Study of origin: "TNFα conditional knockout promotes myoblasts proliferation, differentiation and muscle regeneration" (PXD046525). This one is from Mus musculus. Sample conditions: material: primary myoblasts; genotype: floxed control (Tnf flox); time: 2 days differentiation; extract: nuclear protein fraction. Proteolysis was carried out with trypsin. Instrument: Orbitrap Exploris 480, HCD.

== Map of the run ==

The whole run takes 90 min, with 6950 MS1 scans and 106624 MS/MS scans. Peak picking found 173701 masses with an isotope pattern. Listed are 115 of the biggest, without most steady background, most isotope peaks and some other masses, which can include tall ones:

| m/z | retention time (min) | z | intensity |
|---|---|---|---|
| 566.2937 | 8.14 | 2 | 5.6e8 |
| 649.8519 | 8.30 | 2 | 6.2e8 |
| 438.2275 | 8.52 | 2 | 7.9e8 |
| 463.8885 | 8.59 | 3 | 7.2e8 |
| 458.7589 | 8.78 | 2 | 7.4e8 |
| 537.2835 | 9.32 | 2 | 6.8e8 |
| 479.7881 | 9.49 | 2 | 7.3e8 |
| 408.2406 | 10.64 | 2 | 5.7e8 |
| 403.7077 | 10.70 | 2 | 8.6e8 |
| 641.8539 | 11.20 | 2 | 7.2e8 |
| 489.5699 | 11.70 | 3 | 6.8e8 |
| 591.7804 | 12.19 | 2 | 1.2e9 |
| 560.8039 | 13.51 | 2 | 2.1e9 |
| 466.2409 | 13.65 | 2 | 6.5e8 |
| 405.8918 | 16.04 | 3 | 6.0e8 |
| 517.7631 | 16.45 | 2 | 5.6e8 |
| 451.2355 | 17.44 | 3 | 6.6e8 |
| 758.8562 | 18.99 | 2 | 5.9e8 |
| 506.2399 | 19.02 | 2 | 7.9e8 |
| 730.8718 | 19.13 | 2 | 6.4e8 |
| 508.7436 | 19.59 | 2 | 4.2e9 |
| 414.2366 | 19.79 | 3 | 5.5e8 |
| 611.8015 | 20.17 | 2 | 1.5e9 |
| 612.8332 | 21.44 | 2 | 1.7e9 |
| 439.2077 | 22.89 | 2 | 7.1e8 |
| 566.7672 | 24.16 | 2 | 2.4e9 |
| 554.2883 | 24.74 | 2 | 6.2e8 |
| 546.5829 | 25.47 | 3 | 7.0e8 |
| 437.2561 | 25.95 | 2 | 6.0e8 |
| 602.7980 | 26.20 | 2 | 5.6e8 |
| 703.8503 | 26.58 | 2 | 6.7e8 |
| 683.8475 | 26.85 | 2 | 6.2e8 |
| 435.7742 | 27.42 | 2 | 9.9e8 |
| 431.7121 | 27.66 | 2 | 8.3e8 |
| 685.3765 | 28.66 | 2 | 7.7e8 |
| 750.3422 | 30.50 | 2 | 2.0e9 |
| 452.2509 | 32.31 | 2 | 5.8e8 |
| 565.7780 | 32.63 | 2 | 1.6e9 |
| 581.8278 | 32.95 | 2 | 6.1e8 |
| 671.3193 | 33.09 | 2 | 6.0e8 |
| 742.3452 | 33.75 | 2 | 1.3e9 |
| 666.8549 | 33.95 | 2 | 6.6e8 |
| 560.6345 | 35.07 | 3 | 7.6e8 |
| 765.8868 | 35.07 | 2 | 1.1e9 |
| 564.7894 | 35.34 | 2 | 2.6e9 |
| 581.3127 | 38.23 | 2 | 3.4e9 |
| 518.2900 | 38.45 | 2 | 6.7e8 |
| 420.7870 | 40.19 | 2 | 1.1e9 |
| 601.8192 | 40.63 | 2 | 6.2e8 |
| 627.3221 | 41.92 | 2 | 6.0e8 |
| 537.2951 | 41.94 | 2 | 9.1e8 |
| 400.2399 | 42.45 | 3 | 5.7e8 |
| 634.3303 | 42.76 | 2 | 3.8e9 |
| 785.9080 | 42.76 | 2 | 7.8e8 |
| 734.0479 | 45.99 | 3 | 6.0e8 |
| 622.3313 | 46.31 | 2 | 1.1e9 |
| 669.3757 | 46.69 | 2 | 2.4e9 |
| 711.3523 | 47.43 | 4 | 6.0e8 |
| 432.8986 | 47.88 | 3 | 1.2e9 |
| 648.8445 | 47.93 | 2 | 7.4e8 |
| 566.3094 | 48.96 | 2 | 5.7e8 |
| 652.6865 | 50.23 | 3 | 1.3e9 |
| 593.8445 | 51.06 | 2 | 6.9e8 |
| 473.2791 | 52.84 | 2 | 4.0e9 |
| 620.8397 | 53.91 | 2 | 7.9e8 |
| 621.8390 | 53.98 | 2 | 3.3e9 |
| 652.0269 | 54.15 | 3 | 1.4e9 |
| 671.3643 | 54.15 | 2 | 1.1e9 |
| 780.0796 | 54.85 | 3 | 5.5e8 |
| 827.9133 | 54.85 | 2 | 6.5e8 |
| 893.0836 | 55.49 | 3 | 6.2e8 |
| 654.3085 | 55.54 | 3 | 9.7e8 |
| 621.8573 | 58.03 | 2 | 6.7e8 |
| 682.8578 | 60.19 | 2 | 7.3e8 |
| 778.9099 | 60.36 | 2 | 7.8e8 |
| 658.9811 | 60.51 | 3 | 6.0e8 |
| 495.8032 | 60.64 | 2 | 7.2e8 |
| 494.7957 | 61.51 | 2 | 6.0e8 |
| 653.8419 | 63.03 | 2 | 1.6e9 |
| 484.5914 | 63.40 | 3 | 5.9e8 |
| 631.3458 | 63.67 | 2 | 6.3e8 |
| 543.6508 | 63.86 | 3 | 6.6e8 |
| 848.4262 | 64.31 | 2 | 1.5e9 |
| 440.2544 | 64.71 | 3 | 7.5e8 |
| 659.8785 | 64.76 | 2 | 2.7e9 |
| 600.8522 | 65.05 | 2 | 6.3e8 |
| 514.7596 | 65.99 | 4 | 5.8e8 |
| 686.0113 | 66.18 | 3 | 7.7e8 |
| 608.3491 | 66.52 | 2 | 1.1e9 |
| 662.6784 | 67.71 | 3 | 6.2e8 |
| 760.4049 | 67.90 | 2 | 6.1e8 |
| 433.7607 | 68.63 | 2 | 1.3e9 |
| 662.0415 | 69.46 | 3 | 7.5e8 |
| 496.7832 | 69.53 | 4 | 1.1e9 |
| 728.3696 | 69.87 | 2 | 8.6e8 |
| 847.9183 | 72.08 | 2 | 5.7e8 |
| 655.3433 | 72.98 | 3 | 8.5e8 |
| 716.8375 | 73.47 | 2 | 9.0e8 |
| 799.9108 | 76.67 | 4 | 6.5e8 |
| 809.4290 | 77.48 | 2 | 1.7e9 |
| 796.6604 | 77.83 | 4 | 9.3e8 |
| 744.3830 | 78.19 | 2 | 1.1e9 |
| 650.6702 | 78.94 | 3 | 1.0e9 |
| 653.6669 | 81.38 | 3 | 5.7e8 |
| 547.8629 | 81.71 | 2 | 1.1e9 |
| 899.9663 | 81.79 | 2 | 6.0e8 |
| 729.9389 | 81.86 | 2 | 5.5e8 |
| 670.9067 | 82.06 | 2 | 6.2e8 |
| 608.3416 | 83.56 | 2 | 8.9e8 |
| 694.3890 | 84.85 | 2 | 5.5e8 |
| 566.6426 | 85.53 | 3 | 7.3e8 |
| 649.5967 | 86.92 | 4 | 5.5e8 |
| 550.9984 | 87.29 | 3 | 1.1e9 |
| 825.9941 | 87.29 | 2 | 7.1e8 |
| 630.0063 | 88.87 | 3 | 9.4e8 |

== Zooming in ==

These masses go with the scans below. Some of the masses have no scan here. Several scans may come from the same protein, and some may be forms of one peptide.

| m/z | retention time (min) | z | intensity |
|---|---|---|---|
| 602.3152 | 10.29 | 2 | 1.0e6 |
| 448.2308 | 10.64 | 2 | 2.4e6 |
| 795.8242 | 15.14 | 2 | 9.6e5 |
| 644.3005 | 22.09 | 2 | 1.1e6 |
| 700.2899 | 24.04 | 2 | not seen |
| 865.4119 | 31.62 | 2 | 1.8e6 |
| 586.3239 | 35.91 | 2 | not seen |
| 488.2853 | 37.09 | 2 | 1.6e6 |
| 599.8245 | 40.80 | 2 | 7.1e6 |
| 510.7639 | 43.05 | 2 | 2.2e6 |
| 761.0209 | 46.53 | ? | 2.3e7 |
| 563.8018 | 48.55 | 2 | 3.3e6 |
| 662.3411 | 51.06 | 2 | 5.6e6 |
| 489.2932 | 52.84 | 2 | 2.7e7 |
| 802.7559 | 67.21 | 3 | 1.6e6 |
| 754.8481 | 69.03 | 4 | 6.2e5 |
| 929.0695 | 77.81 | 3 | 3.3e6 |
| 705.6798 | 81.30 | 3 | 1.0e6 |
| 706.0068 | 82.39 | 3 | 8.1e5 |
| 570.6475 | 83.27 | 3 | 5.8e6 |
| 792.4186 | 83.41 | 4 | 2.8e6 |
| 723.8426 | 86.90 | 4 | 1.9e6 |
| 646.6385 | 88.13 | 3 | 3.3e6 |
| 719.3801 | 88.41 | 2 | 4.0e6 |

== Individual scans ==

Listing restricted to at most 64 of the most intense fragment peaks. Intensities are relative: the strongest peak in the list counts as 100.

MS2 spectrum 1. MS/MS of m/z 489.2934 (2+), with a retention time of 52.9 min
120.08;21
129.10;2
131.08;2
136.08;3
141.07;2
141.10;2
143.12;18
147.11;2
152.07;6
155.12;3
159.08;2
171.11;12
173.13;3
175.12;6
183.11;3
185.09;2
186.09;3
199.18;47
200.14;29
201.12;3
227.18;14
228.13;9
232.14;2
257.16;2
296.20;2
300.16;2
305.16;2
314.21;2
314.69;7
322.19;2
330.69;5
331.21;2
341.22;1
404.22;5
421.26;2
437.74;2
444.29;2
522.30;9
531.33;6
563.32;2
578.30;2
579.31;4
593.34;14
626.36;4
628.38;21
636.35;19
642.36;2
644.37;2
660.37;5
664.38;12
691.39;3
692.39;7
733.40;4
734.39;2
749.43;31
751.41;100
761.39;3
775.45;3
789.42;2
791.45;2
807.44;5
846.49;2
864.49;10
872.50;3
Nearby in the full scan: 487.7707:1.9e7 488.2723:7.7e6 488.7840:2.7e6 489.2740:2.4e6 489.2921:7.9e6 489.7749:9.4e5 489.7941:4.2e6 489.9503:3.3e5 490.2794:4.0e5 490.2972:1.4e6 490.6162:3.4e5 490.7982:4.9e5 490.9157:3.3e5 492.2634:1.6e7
Peak labels: 175.12 y1 +R, 322.19 y2 +F, 421.26 y3 +V, 522.30 y4 +T, 593.34 y5 +A, 664.38 y6 +A, 751.41 y7 +S, 864.49 y8 +L, 227.18 b2 +LL, 305.16 y2-17, 733.40 y7-18, 846.49 y8-18, 296.20 b3-18, 199.18 a2, 131.08 int. SA-28, 141.07 int. SA-18, 159.08 int. SA, 173.13 int. LS-28, 183.11 int. LS-18, 201.12 int. LS, 120.08 Imm-F
Rank 1: LLSAATVFR
Match probability: 99%
Protein: E3 ubiquitin-protein ligase RNF213 (Rnf213, E9Q555)

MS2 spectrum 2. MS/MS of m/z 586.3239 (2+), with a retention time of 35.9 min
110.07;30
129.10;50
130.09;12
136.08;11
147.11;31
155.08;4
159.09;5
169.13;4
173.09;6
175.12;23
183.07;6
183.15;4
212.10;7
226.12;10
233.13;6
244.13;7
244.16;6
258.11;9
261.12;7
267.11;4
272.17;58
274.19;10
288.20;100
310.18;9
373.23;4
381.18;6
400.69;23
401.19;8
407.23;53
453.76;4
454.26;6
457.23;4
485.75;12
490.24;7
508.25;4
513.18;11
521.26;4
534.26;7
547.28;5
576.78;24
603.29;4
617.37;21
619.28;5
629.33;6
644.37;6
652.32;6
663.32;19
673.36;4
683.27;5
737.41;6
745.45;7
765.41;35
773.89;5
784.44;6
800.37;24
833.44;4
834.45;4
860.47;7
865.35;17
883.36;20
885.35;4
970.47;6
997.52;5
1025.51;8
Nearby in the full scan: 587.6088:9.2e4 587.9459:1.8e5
Peak labels: 147.11 y1 +K, 310.18 y2 +Y, 407.23 y3 +P, 617.37 y5 +PI, 373.23 y6^2 +K, 652.32 b6, 765.41 b7 +I, 1025.51 b9 +PY, 129.10 y1-18, 130.09 y1-17, 136.08 Imm-Y
Rank 1: (-17.03)-QSLDKPIPYK
Match probability: 99%
Protein: E3 ubiquitin-protein ligase RNF213 (Rnf213, E9Q555)

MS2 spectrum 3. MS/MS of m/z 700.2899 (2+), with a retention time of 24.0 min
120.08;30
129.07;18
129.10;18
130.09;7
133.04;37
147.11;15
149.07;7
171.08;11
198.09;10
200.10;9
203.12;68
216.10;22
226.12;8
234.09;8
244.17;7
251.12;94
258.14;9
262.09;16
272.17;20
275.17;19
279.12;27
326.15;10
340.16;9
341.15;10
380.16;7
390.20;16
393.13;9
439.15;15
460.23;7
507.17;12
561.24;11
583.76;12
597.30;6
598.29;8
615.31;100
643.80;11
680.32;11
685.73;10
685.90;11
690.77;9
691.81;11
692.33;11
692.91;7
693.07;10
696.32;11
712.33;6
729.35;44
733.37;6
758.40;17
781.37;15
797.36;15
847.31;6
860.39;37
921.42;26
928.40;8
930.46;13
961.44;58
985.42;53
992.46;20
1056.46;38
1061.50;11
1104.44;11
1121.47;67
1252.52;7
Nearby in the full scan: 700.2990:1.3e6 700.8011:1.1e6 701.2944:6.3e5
Peak labels: 147.11 y1 +K, 275.17 y2 +Q, 390.20 y3 +D, 615.31 y5 +PQ, 729.35 y6 +N, 860.39 y7 +M, 961.44 y8 +T, 1121.47 y9 +C(+57.02), 561.24 y9^2, 1252.52 y10 +M, 279.12 b2 +FM, 439.15 b3 +C(+57.02), 129.10 y1-18, 130.09 y1-17, 258.14 y2-17, 597.30 y5-18, 598.29 y5-17, 712.33 y6-17, 1104.44 y9-17, 251.12 a2, 226.12 int. PQ, 234.09 int. C(+57.02)T-28, 262.09 int. C(+57.02)T, 340.16 int. NPQ, 341.15 int. PQD, 393.13 int. MC(+57.02)T, 507.17 int. C(+57.02)TMN, 120.08 Imm-F, 133.04 Imm-C(cam)
Rank 1: FMC(+57.02)TMNPQDQK
Match probability: 90%
Protein: E3 ubiquitin-protein ligase RNF213 (Rnf213, E9Q555)
Likely co-fragmented peptide: GASQAGMTGYGM(+15.99)PR/2 at m/z 700.31, with 129.07 b2, 216.10 b3, 272.17 y2, 696.32 y6, 797.36 y7, 928.40 y8, 985.42 y9, 1056.46 y10

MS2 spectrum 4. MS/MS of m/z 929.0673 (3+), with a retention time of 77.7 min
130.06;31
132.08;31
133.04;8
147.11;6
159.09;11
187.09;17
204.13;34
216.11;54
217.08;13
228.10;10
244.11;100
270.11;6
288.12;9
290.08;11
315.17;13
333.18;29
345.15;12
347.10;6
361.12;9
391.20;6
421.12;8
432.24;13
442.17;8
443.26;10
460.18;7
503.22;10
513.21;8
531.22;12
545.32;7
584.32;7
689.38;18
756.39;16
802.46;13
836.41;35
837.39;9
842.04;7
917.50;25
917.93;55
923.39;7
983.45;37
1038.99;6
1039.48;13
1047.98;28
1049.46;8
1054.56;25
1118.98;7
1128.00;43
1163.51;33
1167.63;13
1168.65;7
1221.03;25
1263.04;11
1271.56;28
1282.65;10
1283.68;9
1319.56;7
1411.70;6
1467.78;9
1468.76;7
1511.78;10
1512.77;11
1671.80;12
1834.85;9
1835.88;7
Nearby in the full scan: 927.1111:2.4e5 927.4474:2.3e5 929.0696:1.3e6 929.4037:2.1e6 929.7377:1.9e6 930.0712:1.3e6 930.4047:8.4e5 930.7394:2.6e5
Peak labels: 147.11 y1 +K, 204.13 y2 +G, 333.18 y3 +E, 432.24 y4 +V, 545.32 y5 +L, 689.38 y7 +GS, 802.46 y8 +L, 917.50 y9 +D, 1054.56 y10 +H, 1167.63 y11 +L, 584.32 y11^2, 1282.65 y12 +D, 1511.78 y14 +TQ, 756.39 y14^2, 1671.80 y15 +C(+57.02), 836.41 y15^2, 1834.85 y16 +Y, 917.93 y16^2, 983.45 y17^2 +M, 1047.98 y18^2 +E, 1128.00 y19^2 +C(+57.02), 1163.51 y20^2 +A, 1221.03 y21^2 +D, 1271.56 y22^2 +T, 244.11 b2 +GW, 345.15 b3 +T, 460.18 b4 +D, 531.22 b5 +A, 315.17 y3-18, 1038.99 y18-18^2, 1039.48 y18-17^2, 1118.98 y19-18^2, 1263.04 y22-17^2, 442.17 b4-18, 513.21 b5-18, 216.11 a2, 503.22 a5, 923.39 prec-17^3, 217.08 int. TD, 270.11 int. TDA-18, 288.12 int. TDA, 290.08 int. C(+57.02)E, 347.10 int. DAC(+57.02), 361.12 int. AC(+57.02)E, 421.12 int. C(+57.02)EM, 133.04 Imm-C(cam), 159.09 Imm-W
Rank 1: GWTDAC(+57.02)EMYC(+57.02)TQDLHDLGSLVEGK
Match probability: 99%
Protein: E3 ubiquitin-protein ligase RNF213 (Rnf213, E9Q555)

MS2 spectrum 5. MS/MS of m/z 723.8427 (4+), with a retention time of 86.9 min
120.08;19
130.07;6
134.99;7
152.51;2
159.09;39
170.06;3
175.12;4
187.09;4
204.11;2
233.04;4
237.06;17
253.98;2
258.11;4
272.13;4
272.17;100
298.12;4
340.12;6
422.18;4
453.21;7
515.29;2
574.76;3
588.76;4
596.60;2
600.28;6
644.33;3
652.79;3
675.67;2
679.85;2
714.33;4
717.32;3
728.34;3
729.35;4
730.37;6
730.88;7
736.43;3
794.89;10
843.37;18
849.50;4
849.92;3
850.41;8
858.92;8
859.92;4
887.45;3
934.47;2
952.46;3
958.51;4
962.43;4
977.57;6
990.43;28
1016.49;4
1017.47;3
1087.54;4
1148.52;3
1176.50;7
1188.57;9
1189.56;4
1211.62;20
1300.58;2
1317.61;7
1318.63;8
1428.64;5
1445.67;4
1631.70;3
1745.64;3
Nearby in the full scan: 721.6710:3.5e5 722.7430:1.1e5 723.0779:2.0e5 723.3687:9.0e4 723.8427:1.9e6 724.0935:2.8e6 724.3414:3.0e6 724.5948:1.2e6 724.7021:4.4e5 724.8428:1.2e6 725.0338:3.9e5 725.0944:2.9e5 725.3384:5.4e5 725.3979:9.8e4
Peak labels: 175.12 y1 +R, 272.17 y2 +P, 515.29 y4 +KD, 958.51 y8, 644.33 y11^2 +ESL, 679.85 y12^2 +A, 730.37 y13^2 +T, 794.89 y14^2 +E, 858.92 y15^2 +Q, 340.12 b3 +DSH, 453.21 b4 +I, 600.28 b5 +F, 728.34 b6 +Q, 843.37 b7 +D, 422.18 b7^2, 990.43 b8 +F, 1176.50 b9 +W, 588.76 b9^2, 652.79 b10^2 +Q, 717.32 b11^2 +E, 849.92 y15-18^2, 850.41 y15-17^2, 1016.49 y17-18^2, 962.43 a8, 1148.52 a9, 258.11 int. QE, 120.08 Imm-F, 159.09 Imm-W
Rank 1: DSHIFQDFWQETAESLNTLDKDPR
Match probability: 99%
Protein: E3 ubiquitin-protein ligase RNF213 (Rnf213, E9Q555)

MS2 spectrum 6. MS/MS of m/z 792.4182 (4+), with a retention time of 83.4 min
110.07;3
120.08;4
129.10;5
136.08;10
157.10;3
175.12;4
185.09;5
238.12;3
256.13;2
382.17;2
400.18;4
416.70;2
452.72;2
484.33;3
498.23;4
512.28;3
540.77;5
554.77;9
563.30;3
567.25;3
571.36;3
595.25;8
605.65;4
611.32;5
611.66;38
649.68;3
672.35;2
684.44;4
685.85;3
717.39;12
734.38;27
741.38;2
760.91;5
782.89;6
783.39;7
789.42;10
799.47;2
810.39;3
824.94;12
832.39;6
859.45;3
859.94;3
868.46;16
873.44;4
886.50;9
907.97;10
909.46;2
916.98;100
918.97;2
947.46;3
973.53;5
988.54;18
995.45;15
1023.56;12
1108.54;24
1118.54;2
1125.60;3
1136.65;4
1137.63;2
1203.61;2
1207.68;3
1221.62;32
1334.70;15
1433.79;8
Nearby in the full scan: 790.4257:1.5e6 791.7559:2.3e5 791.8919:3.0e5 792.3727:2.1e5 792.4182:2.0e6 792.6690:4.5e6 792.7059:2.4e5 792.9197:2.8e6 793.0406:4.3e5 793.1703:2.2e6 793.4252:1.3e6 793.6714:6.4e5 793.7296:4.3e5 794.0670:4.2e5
Peak labels: 175.12 y1 +R, 484.33 y4 +PVL, 571.36 y5 +S, 684.44 y6 +L, 799.47 y7 +D, 886.50 y8 +S, 1023.56 y9 +H, 512.28 y9^2, 1136.65 y10 +L, 1207.68 y11 +A, 1433.79 y13 +PE, 717.39 y13^2, 760.91 y14^2 +S, 789.42 y15^2 +G, 824.94 y16^2 +A, 868.46 y17^2 +S, 916.98 y18^2 +P, 611.66 y18^3, 973.53 y19^2 +I, 672.35 b6, 832.39 b7 +C(+57.02), 416.70 b7^2, 995.45 b8 +Y, 498.23 b8^2, 1108.54 b9 +L, 554.77 b9^2, 1221.62 b10 +L, 611.32 b10^2, 1334.70 b11 +I, 859.45 y17-18^2, 859.94 y17-17^2, 907.97 y18-18^2, 1203.61 b10-18, 157.10 int. PS-28, 185.09 int. PS, 238.12 int. PSA-18, 256.13 int. PSA, 400.18 int. PSAGS, 110.07 Imm-H, 136.08 Imm-Y
Rank 1: KDLDSLC(+57.02)YLLIPSAGSPEALHSDLSPVLR
Match probability: 99%
Protein: E3 ubiquitin-protein ligase RNF213 (Rnf213, E9Q555)

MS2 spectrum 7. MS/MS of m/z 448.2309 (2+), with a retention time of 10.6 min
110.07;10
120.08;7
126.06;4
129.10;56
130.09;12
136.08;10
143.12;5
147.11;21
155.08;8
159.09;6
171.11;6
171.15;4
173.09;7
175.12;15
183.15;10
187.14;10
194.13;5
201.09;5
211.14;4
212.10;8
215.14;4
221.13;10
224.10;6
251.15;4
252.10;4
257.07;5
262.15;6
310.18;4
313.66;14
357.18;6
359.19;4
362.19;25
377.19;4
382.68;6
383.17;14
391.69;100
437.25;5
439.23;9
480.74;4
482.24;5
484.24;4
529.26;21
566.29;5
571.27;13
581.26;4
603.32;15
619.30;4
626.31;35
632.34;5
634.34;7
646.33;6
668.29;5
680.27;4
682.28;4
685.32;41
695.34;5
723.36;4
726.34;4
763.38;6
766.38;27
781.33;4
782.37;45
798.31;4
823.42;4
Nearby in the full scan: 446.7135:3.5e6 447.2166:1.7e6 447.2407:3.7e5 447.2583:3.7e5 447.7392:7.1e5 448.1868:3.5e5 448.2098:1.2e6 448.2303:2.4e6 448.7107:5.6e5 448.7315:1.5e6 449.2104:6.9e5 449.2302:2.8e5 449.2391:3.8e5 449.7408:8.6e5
Peak labels: 147.11 y1 +K, 310.18 y2 +Y, 484.24 y4 +SS, 571.27 y5 +S, 685.32 y6 +N, 782.37 y7 +P, 391.69 y7^2, 211.14 b2 +LP, 129.10 y1-18, 130.09 y1-17, 668.29 y6-17, 382.68 y7-18^2, 383.17 y7-17^2, 183.15 a2, 439.23 prec-18^2, 212.10 int. PN, 136.08 Imm-Y
Rank 1: LPNSSSYK
Match probability: 99%
Protein: E3 ubiquitin-protein ligase RNF213 (Rnf213, E9Q555)

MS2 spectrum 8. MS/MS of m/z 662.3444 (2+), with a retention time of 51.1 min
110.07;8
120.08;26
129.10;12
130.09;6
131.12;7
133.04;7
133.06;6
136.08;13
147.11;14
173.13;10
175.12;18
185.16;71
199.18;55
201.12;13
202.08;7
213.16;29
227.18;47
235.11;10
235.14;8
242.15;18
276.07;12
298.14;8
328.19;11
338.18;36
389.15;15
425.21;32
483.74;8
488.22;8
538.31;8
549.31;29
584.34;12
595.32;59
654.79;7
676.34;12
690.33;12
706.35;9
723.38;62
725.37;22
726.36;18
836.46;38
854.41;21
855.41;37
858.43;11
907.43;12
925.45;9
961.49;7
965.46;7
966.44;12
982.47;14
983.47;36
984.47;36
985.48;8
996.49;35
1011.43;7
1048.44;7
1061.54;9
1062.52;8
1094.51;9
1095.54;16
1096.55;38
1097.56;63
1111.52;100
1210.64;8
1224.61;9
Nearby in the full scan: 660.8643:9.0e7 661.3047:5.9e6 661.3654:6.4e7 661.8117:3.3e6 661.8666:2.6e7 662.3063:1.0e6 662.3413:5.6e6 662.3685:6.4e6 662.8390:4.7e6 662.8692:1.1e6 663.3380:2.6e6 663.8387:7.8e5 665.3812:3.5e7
Peak labels: 175.12 y1 +R, 338.18 y2 +Y, 425.21 y3 +S, 538.31 y4 +I, 595.32 y5 +G, 723.38 y6 +Q, 836.46 y7 +L, 996.49 y8 +C(+57.02), 1111.52 y9 +D, 1224.61 y10 +L, 213.16 b2 +VL, 328.19 b3 +D, 488.22 b4 +C(+57.02), 706.35 y6-17, 1094.51 y9-17, 185.16 a2, 173.13 int. IS-28, 201.12 int. IS, 242.15 int. LQ, 276.07 int. DC(+57.02), 389.15 int. LDC(+57.02), 133.04 Imm-C(cam), 136.08 Imm-Y
Rank 1: VLDC(+57.02)LQGISYR
Match probability: 99%
Protein: E3 ubiquitin-protein ligase RNF213 (Rnf213, E9Q555)

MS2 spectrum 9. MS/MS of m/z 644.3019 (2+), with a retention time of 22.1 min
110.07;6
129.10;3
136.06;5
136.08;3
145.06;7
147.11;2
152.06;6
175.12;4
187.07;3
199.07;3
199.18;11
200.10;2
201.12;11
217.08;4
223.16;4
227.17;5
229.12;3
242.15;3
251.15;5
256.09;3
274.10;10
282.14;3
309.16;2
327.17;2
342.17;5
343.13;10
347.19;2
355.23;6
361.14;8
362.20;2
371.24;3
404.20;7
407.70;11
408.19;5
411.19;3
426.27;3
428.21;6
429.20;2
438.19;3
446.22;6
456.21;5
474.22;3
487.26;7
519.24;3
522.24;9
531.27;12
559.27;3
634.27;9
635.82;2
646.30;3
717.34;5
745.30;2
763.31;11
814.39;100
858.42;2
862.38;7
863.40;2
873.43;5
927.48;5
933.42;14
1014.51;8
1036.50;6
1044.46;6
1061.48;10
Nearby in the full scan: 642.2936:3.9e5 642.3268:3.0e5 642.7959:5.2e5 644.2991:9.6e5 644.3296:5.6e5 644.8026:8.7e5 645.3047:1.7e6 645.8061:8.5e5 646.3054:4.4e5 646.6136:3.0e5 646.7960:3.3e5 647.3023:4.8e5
Peak labels: 175.12 y1 +R, 371.24 y3 +PV, 531.27 y4 +C(+57.02), 646.30 y5 +D, 717.34 y6 +A, 814.39 y7 +P, 407.70 y7^2, 927.48 y8 +L, 1014.51 y9 +S, 145.06 b2 +SG, 274.10 b3 +E, 361.14 b4 +S, 474.22 b5 +L, 256.09 b3-18, 343.13 b4-18, 456.21 b5-18, 446.22 a5, 187.07 int. GE, 199.07 int. ES-18, 201.12 int. SL, 217.08 int. ES
Rank 1: SGESLPADC(+57.02)PVR
Match probability: 99%
Protein: E3 ubiquitin-protein ligase RNF213 (Rnf213, E9Q555)

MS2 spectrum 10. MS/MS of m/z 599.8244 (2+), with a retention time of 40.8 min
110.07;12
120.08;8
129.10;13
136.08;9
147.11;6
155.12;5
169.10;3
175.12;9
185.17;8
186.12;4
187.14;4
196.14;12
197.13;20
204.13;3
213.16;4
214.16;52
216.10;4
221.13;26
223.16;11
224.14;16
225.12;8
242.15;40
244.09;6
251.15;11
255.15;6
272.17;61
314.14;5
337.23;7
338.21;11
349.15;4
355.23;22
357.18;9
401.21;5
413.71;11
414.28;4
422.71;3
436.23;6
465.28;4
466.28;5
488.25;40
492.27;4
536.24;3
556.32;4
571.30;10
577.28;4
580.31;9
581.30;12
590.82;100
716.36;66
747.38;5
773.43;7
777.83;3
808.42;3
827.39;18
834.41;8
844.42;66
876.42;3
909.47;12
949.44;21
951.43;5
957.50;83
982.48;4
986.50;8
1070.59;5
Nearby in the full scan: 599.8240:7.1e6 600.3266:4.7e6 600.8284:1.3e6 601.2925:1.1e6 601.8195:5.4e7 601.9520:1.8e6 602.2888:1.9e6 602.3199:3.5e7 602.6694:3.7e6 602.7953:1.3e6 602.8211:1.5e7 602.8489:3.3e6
Peak labels: 175.12 y1 +R, 272.17 y2 +P, 401.21 y3 +E, 488.25 y4 +S, 716.36 y6 +DI, 844.42 y7 +Q, 422.71 y7^2, 957.50 y8 +L, 1070.59 y9 +L, 242.15 b2 +QL, 355.23 b3 +L, 255.15 y2-17, 827.39 y7-17, 413.71 y7-18^2, 224.14 b2-18, 225.12 b2-17, 337.23 b3-18, 338.21 b3-17, 465.28 b4-18, 580.31 b5-18, 581.30 b5-17, 909.47 b8-18, 214.16 a2, 590.82 prec-18^2, 216.10 int. QD-28, 244.09 int. QD, 314.14 int. SEP, 357.18 int. LQD
Rank 1: QLLQDISEPR
Match probability: 99%
Protein: E3 ubiquitin-protein ligase RNF213 (Rnf213, E9Q555)

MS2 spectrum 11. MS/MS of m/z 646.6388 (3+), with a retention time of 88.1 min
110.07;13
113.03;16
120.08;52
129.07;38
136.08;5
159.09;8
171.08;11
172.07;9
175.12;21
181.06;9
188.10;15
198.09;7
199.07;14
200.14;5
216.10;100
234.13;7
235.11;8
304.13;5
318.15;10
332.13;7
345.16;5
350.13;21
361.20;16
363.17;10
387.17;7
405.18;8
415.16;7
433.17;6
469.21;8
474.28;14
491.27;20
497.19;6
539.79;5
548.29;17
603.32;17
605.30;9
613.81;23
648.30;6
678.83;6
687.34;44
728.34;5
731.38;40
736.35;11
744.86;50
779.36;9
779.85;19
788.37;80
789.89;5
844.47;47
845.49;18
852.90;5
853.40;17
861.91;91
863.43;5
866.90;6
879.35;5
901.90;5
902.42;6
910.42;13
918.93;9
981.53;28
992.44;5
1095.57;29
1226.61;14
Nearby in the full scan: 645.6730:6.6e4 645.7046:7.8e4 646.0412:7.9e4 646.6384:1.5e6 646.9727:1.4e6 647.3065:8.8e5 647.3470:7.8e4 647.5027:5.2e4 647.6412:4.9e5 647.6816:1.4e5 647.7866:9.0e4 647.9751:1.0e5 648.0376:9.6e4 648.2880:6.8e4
Peak labels: 175.12 y1 +R, 361.20 y2 +W, 474.28 y3 +L, 603.32 y4 +E, 731.38 y5 +Q, 844.47 y6 +L, 981.53 y7 +H, 491.27 y7^2, 1095.57 y8 +N, 548.29 y8^2, 1226.61 y9 +M, 613.81 y9^2, 687.34 y10^2 +F, 744.86 y11^2 +D, 788.37 y12^2 +S, 861.91 y13^2 +F, 918.93 y14^2 +N, 216.10 b2 +TN, 363.17 b3 +F, 605.30 y9-17^2, 678.83 y10-17^2, 736.35 y11-17^2, 779.85 y12-17^2, 852.90 y13-18^2, 853.40 y13-17^2, 910.42 y14-17^2, 198.09 b2-18, 199.07 b2-17, 345.16 b3-18, 433.17 b4-17, 188.10 a2, 235.11 int. FS, 332.13 int. FSD-18, 350.13 int. FSD, 110.07 Imm-H, 120.08 Imm-F, 159.09 Imm-W
Rank 1: TNFSDFMNHLQELWR
Match probability: 99%
Protein: E3 ubiquitin-protein ligase RNF213 (Rnf213, E9Q555)

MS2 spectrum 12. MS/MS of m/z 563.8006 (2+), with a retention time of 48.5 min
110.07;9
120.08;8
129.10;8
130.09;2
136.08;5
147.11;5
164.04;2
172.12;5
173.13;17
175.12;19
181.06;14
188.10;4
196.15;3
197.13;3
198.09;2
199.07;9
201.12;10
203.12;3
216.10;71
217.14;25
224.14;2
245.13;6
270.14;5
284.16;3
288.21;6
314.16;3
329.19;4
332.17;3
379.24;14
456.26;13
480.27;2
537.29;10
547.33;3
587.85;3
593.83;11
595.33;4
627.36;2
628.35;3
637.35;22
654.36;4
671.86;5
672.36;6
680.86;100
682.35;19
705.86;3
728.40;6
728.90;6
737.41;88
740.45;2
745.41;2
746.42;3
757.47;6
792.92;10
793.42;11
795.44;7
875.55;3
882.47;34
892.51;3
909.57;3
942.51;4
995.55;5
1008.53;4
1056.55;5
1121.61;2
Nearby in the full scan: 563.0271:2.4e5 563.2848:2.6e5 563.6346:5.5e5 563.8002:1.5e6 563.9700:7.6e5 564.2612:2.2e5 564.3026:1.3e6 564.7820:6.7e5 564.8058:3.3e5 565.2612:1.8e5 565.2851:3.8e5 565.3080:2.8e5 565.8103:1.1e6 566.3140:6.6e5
Peak labels: 175.12 y1 +R, 595.33 y5, 682.35 y6 +S, 795.44 y7 +I, 882.47 y8 +S, 995.55 y9 +L, 245.13 b2 +ML, 332.17 b3 +S, 314.16 b3-18, 217.14 a2, 136.08 Imm-Y
Rank 1: MLSISSAYVR
Match probability: 99%
Protein: E3 ubiquitin-protein ligase RNF213 (Rnf213, E9Q555)

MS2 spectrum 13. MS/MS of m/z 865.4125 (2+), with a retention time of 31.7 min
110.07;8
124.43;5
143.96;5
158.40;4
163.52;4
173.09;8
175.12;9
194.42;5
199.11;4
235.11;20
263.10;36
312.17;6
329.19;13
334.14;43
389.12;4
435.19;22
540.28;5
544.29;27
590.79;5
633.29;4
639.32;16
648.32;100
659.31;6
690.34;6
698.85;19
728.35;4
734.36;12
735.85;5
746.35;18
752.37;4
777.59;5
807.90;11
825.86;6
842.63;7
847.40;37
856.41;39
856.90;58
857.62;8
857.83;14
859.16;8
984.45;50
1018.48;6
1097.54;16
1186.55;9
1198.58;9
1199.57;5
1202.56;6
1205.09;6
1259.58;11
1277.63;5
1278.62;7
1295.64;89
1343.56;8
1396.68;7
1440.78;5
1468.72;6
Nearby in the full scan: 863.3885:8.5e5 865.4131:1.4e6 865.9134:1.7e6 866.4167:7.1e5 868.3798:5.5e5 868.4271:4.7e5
Peak labels: 175.12 y1 +R, 329.19 y3 +PG, 544.29 y5 +QS, 659.31 y6 +D, 746.35 y7 +S, 847.40 y8 +T, 984.45 y9 +H, 1097.54 y10 +L, 1198.58 y11 +T, 1295.64 y12 +P, 648.32 y12^2, 1396.68 y13 +T, 698.85 y13^2, 734.36 y14^2 +A, 807.90 y15^2 +F, 263.10 b2 +DF, 334.14 b3 +A, 435.19 b4 +T, 633.29 b6 +PT, 1186.55 b11, 312.17 y3-17, 590.79 y11-18^2, 1277.63 y12-18, 1278.62 y12-17, 639.32 y12-18^2, 235.11 a2, 856.41 prec-18^2, 856.90 prec-17^2, 173.09 int. AT, 199.11 int. TP, 110.07 Imm-H
Rank 1: DFATPTLHTSDQSPGR
Match probability: 99%
Protein: E3 ubiquitin-protein ligase RNF213 (Rnf213, E9Q555)

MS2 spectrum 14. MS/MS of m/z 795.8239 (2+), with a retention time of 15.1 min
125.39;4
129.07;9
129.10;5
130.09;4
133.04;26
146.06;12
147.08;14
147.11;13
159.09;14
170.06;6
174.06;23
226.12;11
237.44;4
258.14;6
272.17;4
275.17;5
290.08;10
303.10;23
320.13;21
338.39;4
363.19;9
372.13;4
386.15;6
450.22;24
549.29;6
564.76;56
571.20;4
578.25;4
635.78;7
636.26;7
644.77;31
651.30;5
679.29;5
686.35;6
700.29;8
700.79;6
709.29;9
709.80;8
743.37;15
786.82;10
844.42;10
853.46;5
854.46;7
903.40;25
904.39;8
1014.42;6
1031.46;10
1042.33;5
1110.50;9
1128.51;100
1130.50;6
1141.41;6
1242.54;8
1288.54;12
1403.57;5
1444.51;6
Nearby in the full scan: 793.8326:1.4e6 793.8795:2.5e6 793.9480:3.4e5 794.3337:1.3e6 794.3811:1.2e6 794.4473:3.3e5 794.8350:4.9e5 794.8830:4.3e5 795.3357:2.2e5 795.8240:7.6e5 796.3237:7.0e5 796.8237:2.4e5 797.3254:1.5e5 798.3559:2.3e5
Peak labels: 147.11 y1 +K, 363.19 y3 +SE, 450.22 y4 +S, 549.29 y5 +V, 686.35 y6 +H, 743.37 y7 +G, 903.40 y8 +C(+57.02), 1031.46 y9 +Q, 1128.51 y10 +P, 564.76 y10^2, 1288.54 y11 +C(+57.02), 644.77 y11^2, 709.29 y12^2 +E, 174.06 b1 +(+42.01)-M, 303.10 b2 +E, 1042.33 b8, 1141.41 b9 +V, 1444.51 b12 +SSE, 129.10 y1-18, 130.09 y1-17, 258.14 y2-18, 1014.42 y9-17, 1110.50 y10-18, 635.78 y11-18^2, 636.26 y11-17^2, 700.29 y12-18^2, 700.79 y12-17^2, 146.06 a1, 786.82 prec-18^2, 226.12 int. PQ, 290.08 int. EC(+57.02), 386.15 int. C(+57.02)PQ, 133.04 Imm-C(cam)
Rank 1: (+42.01)-MEC(+57.02)PQC(+57.02)GHVSSEK
Match probability: 99%
Protein: E3 ubiquitin-protein ligase RNF213 (Rnf213, E9Q555)

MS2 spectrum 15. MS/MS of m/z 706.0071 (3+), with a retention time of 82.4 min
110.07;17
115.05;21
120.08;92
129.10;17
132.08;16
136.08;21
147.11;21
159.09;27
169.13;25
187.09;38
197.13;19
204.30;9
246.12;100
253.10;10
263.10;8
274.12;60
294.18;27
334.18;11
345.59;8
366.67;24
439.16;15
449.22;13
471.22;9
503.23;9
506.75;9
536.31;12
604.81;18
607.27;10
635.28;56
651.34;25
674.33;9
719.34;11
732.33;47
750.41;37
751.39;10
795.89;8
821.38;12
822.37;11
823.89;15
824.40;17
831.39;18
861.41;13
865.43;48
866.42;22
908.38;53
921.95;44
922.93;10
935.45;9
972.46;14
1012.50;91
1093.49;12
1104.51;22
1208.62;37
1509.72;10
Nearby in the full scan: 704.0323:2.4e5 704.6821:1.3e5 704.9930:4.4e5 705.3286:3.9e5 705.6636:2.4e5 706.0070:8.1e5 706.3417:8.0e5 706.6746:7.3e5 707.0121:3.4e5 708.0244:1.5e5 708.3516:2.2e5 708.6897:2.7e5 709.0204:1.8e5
Peak labels: 147.11 y1 +K, 294.18 y2 +F, 536.31 y4 +EI, 651.34 y5 +D, 750.41 y6 +V, 865.43 y7 +D, 1012.50 y8 +F, 506.75 y8^2, 1208.62 y10 +PV, 604.81 y10^2, 1509.72 y13 +N(+0.98)GE, 823.89 y14^2 +H, 921.95 y16^2 +PV, 274.12 b2 +SW, 908.38 b8, 503.23 b9^2 +P, 1104.51 b10 +V, 129.10 y1-18, 246.12 a2, 169.13 int. PV-28, 197.13 int. PV, 253.10 int. HN(+0.98), 263.10 int. FD, 439.16 int. HN(+0.98)GE, 635.28 int. PVHN(+0.98)GE, 110.07 Imm-H, 120.08 Imm-F, 159.09 Imm-W, 824.40 y14^2 13C
Rank 1: SWPVHN(+0.98)GEPVFDVDEIFK
Match probability: 95%
Protein: E3 ubiquitin-protein ligase RNF213 (Rnf213, E9Q555)

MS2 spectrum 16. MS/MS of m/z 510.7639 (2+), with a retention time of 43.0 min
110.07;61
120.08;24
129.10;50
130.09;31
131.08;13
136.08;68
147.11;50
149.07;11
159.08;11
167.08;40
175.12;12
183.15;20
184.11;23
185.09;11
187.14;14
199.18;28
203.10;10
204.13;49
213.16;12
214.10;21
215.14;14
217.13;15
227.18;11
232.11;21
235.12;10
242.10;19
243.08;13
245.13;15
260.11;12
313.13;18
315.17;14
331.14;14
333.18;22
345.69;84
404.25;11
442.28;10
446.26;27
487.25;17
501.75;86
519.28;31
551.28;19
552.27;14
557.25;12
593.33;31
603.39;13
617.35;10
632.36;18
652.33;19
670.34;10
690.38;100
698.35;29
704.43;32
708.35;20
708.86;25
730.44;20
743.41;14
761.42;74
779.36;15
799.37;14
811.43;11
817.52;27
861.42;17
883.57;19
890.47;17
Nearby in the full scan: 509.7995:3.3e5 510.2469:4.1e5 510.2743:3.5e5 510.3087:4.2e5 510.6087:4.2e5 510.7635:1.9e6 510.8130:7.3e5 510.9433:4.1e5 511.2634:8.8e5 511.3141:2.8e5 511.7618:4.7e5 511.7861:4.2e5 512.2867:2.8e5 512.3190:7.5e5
Peak labels: 147.11 y1 +K, 204.13 y2 +G, 333.18 y3 +E, 446.26 y4 +L, 593.33 y5 +F, 690.38 y6 +P, 345.69 y6^2, 761.42 y7 +A, 260.11 b2 +QM, 331.14 b3 +A, 129.10 y1-18, 130.09 y1-17, 315.17 y3-18, 743.41 y7-18, 242.10 b2-18, 243.08 b2-17, 313.13 b3-18, 557.25 b5-18, 670.34 b6-18, 232.11 a2, 217.13 int. PF-28, 245.13 int. PF, 487.25 int. PFLE, 120.08 Imm-F
Rank 1: QMAPFLEGK
Match probability: 99%
Protein: E3 ubiquitin-protein ligase RNF213 (Rnf213, E9Q555)

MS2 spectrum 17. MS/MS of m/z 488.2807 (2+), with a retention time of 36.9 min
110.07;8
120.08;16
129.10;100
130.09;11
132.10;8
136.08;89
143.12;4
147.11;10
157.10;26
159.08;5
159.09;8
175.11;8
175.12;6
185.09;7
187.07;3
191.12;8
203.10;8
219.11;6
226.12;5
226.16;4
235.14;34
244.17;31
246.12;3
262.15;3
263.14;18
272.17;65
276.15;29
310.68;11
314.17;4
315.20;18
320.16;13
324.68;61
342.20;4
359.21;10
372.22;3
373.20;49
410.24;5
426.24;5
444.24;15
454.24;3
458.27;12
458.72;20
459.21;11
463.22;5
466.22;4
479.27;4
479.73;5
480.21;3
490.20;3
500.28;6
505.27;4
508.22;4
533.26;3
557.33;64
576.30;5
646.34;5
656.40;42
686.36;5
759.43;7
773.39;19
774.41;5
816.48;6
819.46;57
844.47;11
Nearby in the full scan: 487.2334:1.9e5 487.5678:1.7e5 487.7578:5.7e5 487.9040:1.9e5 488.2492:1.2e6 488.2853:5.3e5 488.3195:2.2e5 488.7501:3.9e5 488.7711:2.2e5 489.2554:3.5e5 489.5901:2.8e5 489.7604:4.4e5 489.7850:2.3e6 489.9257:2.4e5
Peak labels: 147.11 y1 +K, 244.17 y2 +P, 315.20 y3 +A, 444.24 y4 +E, 557.33 y5 +I, 656.40 y6 +V, 819.46 y7 +Y, 410.24 y7^2, 157.10 b2 +GV, 320.16 b3 +Y, 130.09 y1-17, 226.16 y2-18, 426.24 y4-18, 129.10 a2, 479.27 prec-18^2, 235.14 int. VY-28, 263.14 int. VY, 314.17 int. IEA, 342.20 int. VIE, 136.08 Imm-Y
Rank 1: GVYVIEAPK
Match probability: 99%
Protein: E3 ubiquitin-protein ligase RNF213 (Rnf213, E9Q555)

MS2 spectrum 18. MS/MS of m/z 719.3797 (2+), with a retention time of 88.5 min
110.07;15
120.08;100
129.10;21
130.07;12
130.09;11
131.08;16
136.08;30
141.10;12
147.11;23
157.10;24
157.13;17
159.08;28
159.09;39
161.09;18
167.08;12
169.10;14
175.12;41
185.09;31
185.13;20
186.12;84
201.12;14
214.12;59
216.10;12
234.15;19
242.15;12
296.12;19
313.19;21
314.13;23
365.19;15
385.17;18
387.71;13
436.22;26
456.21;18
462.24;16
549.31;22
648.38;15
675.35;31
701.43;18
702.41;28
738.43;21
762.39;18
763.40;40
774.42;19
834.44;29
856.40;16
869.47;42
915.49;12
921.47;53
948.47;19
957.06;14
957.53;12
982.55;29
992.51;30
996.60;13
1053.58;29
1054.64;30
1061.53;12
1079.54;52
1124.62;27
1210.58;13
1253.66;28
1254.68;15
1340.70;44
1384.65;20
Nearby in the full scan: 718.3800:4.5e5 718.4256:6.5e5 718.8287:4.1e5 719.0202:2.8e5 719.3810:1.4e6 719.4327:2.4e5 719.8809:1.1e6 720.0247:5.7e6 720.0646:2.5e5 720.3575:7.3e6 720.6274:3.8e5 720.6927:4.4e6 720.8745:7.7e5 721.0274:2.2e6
Peak labels: 147.11 y1 +K, 869.47 y7, 982.55 y8 +L, 1053.58 y9 +A, 1124.62 y10 +A, 1253.66 y11 +E, 1340.70 y12 +S, 185.09 b2 +PS, 314.13 b3 +E, 385.17 b4 +A, 456.21 b5 +A, 129.10 y1-18, 130.09 y1-17, 167.08 b2-18, 296.12 b3-18, 157.10 a2, 120.08 Imm-F
Rank 1: PSEAALMMLSFIK
Match probability: 99%
Protein: E3 ubiquitin-protein ligase RNF213 (Rnf213, E9Q555)

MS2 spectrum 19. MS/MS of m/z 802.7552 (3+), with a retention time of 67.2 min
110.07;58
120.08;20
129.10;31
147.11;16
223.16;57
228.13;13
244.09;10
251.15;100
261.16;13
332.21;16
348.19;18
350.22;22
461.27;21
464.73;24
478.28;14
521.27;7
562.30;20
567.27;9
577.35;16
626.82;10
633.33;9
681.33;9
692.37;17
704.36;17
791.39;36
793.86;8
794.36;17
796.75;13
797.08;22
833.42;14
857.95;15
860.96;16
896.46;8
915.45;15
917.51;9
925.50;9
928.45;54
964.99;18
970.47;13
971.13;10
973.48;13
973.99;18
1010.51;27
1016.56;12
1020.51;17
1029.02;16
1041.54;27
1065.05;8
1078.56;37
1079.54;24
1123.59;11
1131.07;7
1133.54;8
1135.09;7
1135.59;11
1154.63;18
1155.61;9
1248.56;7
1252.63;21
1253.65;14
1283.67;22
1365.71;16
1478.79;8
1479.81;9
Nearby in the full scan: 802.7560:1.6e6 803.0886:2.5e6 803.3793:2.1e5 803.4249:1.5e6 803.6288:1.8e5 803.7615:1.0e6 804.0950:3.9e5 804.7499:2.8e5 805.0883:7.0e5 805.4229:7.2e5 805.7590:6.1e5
Peak labels: 147.11 y1 +K, 261.16 y2 +N, 348.19 y3 +S, 461.27 y4 +L, 704.36 y6 +QD, 791.39 y7 +S, 928.45 y8 +H, 464.73 y8^2, 1041.54 y9 +I, 521.27 y9^2, 1154.63 y10 +I, 1283.67 y11 +E, 857.95 y15^2, 915.45 y16^2 +D, 964.99 y17^2 +V, 1029.02 y18^2 +Q, 1078.56 y19^2 +V, 1135.09 y20^2 +L, 251.15 b2 +HL, 350.22 b3 +V, 478.28 b4 +Q, 577.35 b5 +V, 692.37 b6 +D, 896.46 b8 +FG, 1010.51 b9 +N, 1123.59 b10 +I, 562.30 b10^2, 1252.63 b11 +E, 626.82 b11^2, 1365.71 b12 +I, 1478.79 b13 +I, 973.48 b17^2, 129.10 y1-18, 633.33 y11-18^2, 1020.51 y18-17^2, 332.21 b3-18, 1065.05 b19-17^2, 223.16 a2, 796.75 prec-18^3, 797.08 prec-17^3, 228.13 int. VQ, 244.09 int. QD, 110.07 Imm-H, 120.08 Imm-F, 973.99 b17^2 13C, 1135.59 y20^2 13C, 1479.81 b13 13C
Rank 1: HLVQVDFGNIEIIHSQDLSNK
Match probability: 99%
Protein: E3 ubiquitin-protein ligase RNF213 (Rnf213, E9Q555)

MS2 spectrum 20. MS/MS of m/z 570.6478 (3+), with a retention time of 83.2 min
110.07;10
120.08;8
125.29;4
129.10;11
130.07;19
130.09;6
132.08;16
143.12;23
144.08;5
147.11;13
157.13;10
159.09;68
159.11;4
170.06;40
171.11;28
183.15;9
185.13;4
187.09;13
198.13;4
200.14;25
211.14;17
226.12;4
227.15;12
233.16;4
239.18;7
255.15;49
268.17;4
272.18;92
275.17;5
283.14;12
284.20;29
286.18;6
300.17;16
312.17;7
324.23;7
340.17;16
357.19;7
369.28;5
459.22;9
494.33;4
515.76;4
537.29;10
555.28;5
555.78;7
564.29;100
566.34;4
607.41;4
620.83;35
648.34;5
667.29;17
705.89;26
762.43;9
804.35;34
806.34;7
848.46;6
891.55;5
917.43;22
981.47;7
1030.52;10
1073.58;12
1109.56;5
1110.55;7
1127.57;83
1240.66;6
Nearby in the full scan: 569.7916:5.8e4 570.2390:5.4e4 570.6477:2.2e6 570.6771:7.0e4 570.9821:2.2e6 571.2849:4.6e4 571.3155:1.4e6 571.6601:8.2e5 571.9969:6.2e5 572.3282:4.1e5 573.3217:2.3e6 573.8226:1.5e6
Peak labels: 147.11 y1 +K, 275.17 y2 +Q, 667.29 y5 +TC(+57.02)M, 804.35 y6 +H, 917.43 y7 +L, 459.22 y7^2, 1030.52 y8 +L, 515.76 y8^2, 1127.57 y9 +P, 564.29 y9^2, 1240.66 y10 +L, 620.83 y10^2, 705.89 y12^2 +GI, 762.43 y13^2 +L, 300.17 b2 +WL, 357.19 b3 +G, 129.10 y1-18, 130.09 y1-17, 1109.56 y9-18, 1110.55 y9-17, 555.28 y9-18^2, 272.18 a2, 143.12 int. LG-28, 171.11 int. LG, 183.15 int. LP-28, 211.14 int. LP, 284.20 int. LGI, 324.23 int. ILP, 110.07 Imm-H, 159.09 Imm-W, 555.78 y9-18^2 13C
Rank 1: WLGILPLLHTC(+57.02)MQK
Match probability: 99%
Protein: E3 ubiquitin-protein ligase RNF213 (Rnf213, E9Q555)

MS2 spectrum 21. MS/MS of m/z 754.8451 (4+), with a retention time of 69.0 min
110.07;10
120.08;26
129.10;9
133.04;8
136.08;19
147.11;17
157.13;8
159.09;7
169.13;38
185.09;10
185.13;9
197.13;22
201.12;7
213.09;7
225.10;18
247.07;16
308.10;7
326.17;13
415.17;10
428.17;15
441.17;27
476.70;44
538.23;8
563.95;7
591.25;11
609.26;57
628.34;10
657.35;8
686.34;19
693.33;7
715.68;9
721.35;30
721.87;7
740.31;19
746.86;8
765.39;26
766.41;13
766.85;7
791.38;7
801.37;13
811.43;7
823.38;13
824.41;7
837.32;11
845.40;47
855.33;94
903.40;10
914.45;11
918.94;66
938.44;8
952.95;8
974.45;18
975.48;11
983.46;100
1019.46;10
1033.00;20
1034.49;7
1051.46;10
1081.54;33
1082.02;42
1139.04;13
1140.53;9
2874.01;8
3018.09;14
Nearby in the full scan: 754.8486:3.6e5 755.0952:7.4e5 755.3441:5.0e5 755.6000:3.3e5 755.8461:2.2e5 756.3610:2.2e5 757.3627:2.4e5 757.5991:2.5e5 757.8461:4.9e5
Peak labels: 147.11 y1 +K, 811.43 y6, 657.35 y10^2, 721.87 y11^2 +E, 765.39 y12^2 +S, 845.40 y13^2 +C(+57.02), 563.95 y13^3, 918.94 y14^2 +F, 983.46 y15^2 +E, 1033.00 y16^2 +V, 1081.54 y17^2 +P, 721.35 y17^3, 1139.04 y18^2 +D, 225.10 b2 +SH, 441.17 b4 +TD, 538.23 b5 +P, 609.26 b6 +A, 740.31 b7 +M, 855.33 b8 +D, 428.17 b8^2, 476.70 b9^2 +P, 1051.46 b10 +V, 129.10 y1-18, 974.45 y15-18^2, 591.25 b6-18, 837.32 b8-18, 169.13 int. PV-28, 185.09 int. DP-28, 197.13 int. PV, 213.09 int. DP, 247.07 int. MD, 326.17 int. PVE, 415.17 int. DPAM, 110.07 Imm-H, 120.08 Imm-F, 133.04 Imm-C(cam), 136.08 Imm-Y
Rank 1: SHTDPAMDPVEFC(+57.02)SEAFQRPYQYLK
Match probability: 99%
Protein: E3 ubiquitin-protein ligase RNF213 (Rnf213, E9Q555)

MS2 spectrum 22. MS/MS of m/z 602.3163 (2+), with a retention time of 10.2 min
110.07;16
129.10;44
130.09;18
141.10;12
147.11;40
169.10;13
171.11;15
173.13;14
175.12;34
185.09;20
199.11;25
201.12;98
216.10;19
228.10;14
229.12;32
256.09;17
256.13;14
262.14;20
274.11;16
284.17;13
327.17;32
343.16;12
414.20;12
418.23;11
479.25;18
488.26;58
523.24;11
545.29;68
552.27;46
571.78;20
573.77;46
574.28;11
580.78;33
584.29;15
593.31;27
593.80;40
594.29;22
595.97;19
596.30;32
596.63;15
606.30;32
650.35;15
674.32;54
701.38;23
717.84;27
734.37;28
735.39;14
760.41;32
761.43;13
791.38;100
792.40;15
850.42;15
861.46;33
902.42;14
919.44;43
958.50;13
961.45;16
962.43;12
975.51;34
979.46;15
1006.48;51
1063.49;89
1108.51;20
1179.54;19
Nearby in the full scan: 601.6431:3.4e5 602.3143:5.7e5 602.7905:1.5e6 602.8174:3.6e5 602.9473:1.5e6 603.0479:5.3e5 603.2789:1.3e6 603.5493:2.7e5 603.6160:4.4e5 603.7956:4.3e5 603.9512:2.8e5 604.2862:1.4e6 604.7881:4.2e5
Peak labels: 147.11 y1 +K, 262.14 y2 +D, 545.29 y5 +PSV, 760.41 y7 +SK, 861.46 y8 +T, 975.51 y9 +N, 488.26 y9^2, 229.12 b2 +DL, 343.16 b3 +N, 129.10 y1-18, 130.09 y1-17, 958.50 y9-17, 479.25 y9-18^2, 201.12 a2, 593.31 prec-18^2, 593.80 prec-17^2
Rank 1: DLNTSKPSVDK
Match probability: 99%
Protein: E3 ubiquitin-protein ligase RNF213 (Rnf213, E9Q555)
Likely co-fragmented peptide: GDTVSPAAEEDSGGHIHK/3 at m/z 602.95, with 274.11 b3, 284.17 y2, 735.39 y7, 850.42 y8, 979.46 y9, 1108.51 y10, 1179.54 y11

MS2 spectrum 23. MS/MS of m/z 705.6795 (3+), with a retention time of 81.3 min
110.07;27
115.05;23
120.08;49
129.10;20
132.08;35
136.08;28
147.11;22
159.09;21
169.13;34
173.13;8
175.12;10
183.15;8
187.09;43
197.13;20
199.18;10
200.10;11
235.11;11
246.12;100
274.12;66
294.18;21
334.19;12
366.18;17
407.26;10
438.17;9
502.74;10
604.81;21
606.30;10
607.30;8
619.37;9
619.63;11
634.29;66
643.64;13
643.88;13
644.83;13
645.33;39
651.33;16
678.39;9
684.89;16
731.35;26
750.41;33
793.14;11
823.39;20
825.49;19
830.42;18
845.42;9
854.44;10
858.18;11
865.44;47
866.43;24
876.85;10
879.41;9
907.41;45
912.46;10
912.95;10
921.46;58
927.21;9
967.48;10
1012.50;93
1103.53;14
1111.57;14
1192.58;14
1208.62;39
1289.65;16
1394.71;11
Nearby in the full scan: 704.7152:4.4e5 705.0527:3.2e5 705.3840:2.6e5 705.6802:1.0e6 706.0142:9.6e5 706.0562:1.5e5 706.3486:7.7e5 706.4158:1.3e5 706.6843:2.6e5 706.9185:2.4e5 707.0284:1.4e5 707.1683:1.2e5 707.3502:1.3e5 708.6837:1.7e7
Compared with scan 15, the neutral mass is about 0.98 Da lighter. The peaks in common include scan 15's y1, y2, y5, y6, y7, y8, y10 and y10^2. Moved by the same mass, divided by the ion's charge: that scan's b8 to 907.41, b9^2 to 502.74, b10 to 1103.53, y14^2 to 823.39, y16^2 to 921.46.
Peak labels: 147.11 y1 +K, 294.18 y2 +F, 407.26 y3 +I, 651.33 y5 +DE, 750.41 y6 +V, 865.44 y7 +D, 1012.50 y8 +F, 1111.57 y9 +V, 1208.62 y10 +P, 604.81 y10^2, 823.39 y14^2, 921.46 y16^2 +PV, 274.12 b2 +SW, 607.30 b5 +PVH, 907.41 b8 +NGE, 502.74 b9^2 +P, 1103.53 b10 +V, 129.10 y1-18, 912.46 y16-18^2, 912.95 y16-17^2, 246.12 a2, 879.41 a8, 169.13 int. PV-28, 197.13 int. PV, 334.19 int. PVH, 438.17 int. HNGE, 634.29 int. PVHNGE, 110.07 Imm-H, 120.08 Imm-F, 159.09 Imm-W
Rank 1: SWPVHNGEPVFDVDEIFK
Match probability: 99%
Protein: E3 ubiquitin-protein ligase RNF213 (Rnf213, E9Q555)

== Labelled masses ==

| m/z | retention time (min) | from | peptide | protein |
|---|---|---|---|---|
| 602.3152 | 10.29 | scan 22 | DLNTSKPSVDK | Rnf213 |
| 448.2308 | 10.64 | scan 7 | LPNSSSYK | Rnf213 |
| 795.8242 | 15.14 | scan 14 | (+42.01)-MEC(+57.02)PQC(+57.02)GHVSSEK | Rnf213 |
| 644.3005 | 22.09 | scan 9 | SGESLPADC(+57.02)PVR | Rnf213 |
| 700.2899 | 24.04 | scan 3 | FMC(+57.02)TMNPQDQK | Rnf213 |
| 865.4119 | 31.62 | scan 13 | DFATPTLHTSDQSPGR | Rnf213 |
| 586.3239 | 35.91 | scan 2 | (-17.03)-QSLDKPIPYK | Rnf213 |
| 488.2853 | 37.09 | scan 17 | GVYVIEAPK | Rnf213 |
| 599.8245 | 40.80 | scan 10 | QLLQDISEPR | Rnf213 |
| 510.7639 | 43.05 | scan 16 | QMAPFLEGK | Rnf213 |
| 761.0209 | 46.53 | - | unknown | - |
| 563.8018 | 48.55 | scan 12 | MLSISSAYVR | Rnf213 |
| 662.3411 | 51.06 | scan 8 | VLDC(+57.02)LQGISYR | Rnf213 |
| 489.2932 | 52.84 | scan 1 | LLSAATVFR | Rnf213 |
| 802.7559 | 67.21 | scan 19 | HLVQVDFGNIEIIHSQDLSNK | Rnf213 |
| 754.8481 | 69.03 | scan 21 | SHTDPAMDPVEFC(+57.02)SEAFQRPYQYLK | Rnf213 |
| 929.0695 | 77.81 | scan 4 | GWTDAC(+57.02)EMYC(+57.02)TQDLHDLGSLVEGK | Rnf213 |
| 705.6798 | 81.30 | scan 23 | SWPVHNGEPVFDVDEIFK | Rnf213 |
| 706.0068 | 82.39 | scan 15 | SWPVHN(+0.98)GEPVFDVDEIFK | Rnf213 |
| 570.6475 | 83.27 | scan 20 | WLGILPLLHTC(+57.02)MQK | Rnf213 |
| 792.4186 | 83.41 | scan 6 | KDLDSLC(+57.02)YLLIPSAGSPEALHSDLSPVLR | Rnf213 |
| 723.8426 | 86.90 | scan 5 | DSHIFQDFWQETAESLNTLDKDPR | Rnf213 |
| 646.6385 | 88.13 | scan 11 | TNFSDFMNHLQELWR | Rnf213 |
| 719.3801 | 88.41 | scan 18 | PSEAALMMLSFIK | Rnf213 |

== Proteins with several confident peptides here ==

- Scans 1, 2, 3, 4, 5, 6, 7, 8, 9, 10, 11, 12, 13, 14, 15, 16, 17, 18, 19, 20, 21, 22 and 23: 22 peptides of E3 ubiquitin-protein ligase RNF213 (Rnf213, E9Q555). These scans cover residues 1-13, 192-202, 381-404, 410-419, 569-589, 612-640, 664-677, 761-771, 893-902, 1009-1026, 1146-1166, 1175-1182, 1205-1228, 1286-1296, 1368-1377, 1446-1460, 1507-1515, 1683-1695, 1935-1943, 2109-2133 and 2222-2237 of its 5148 residues.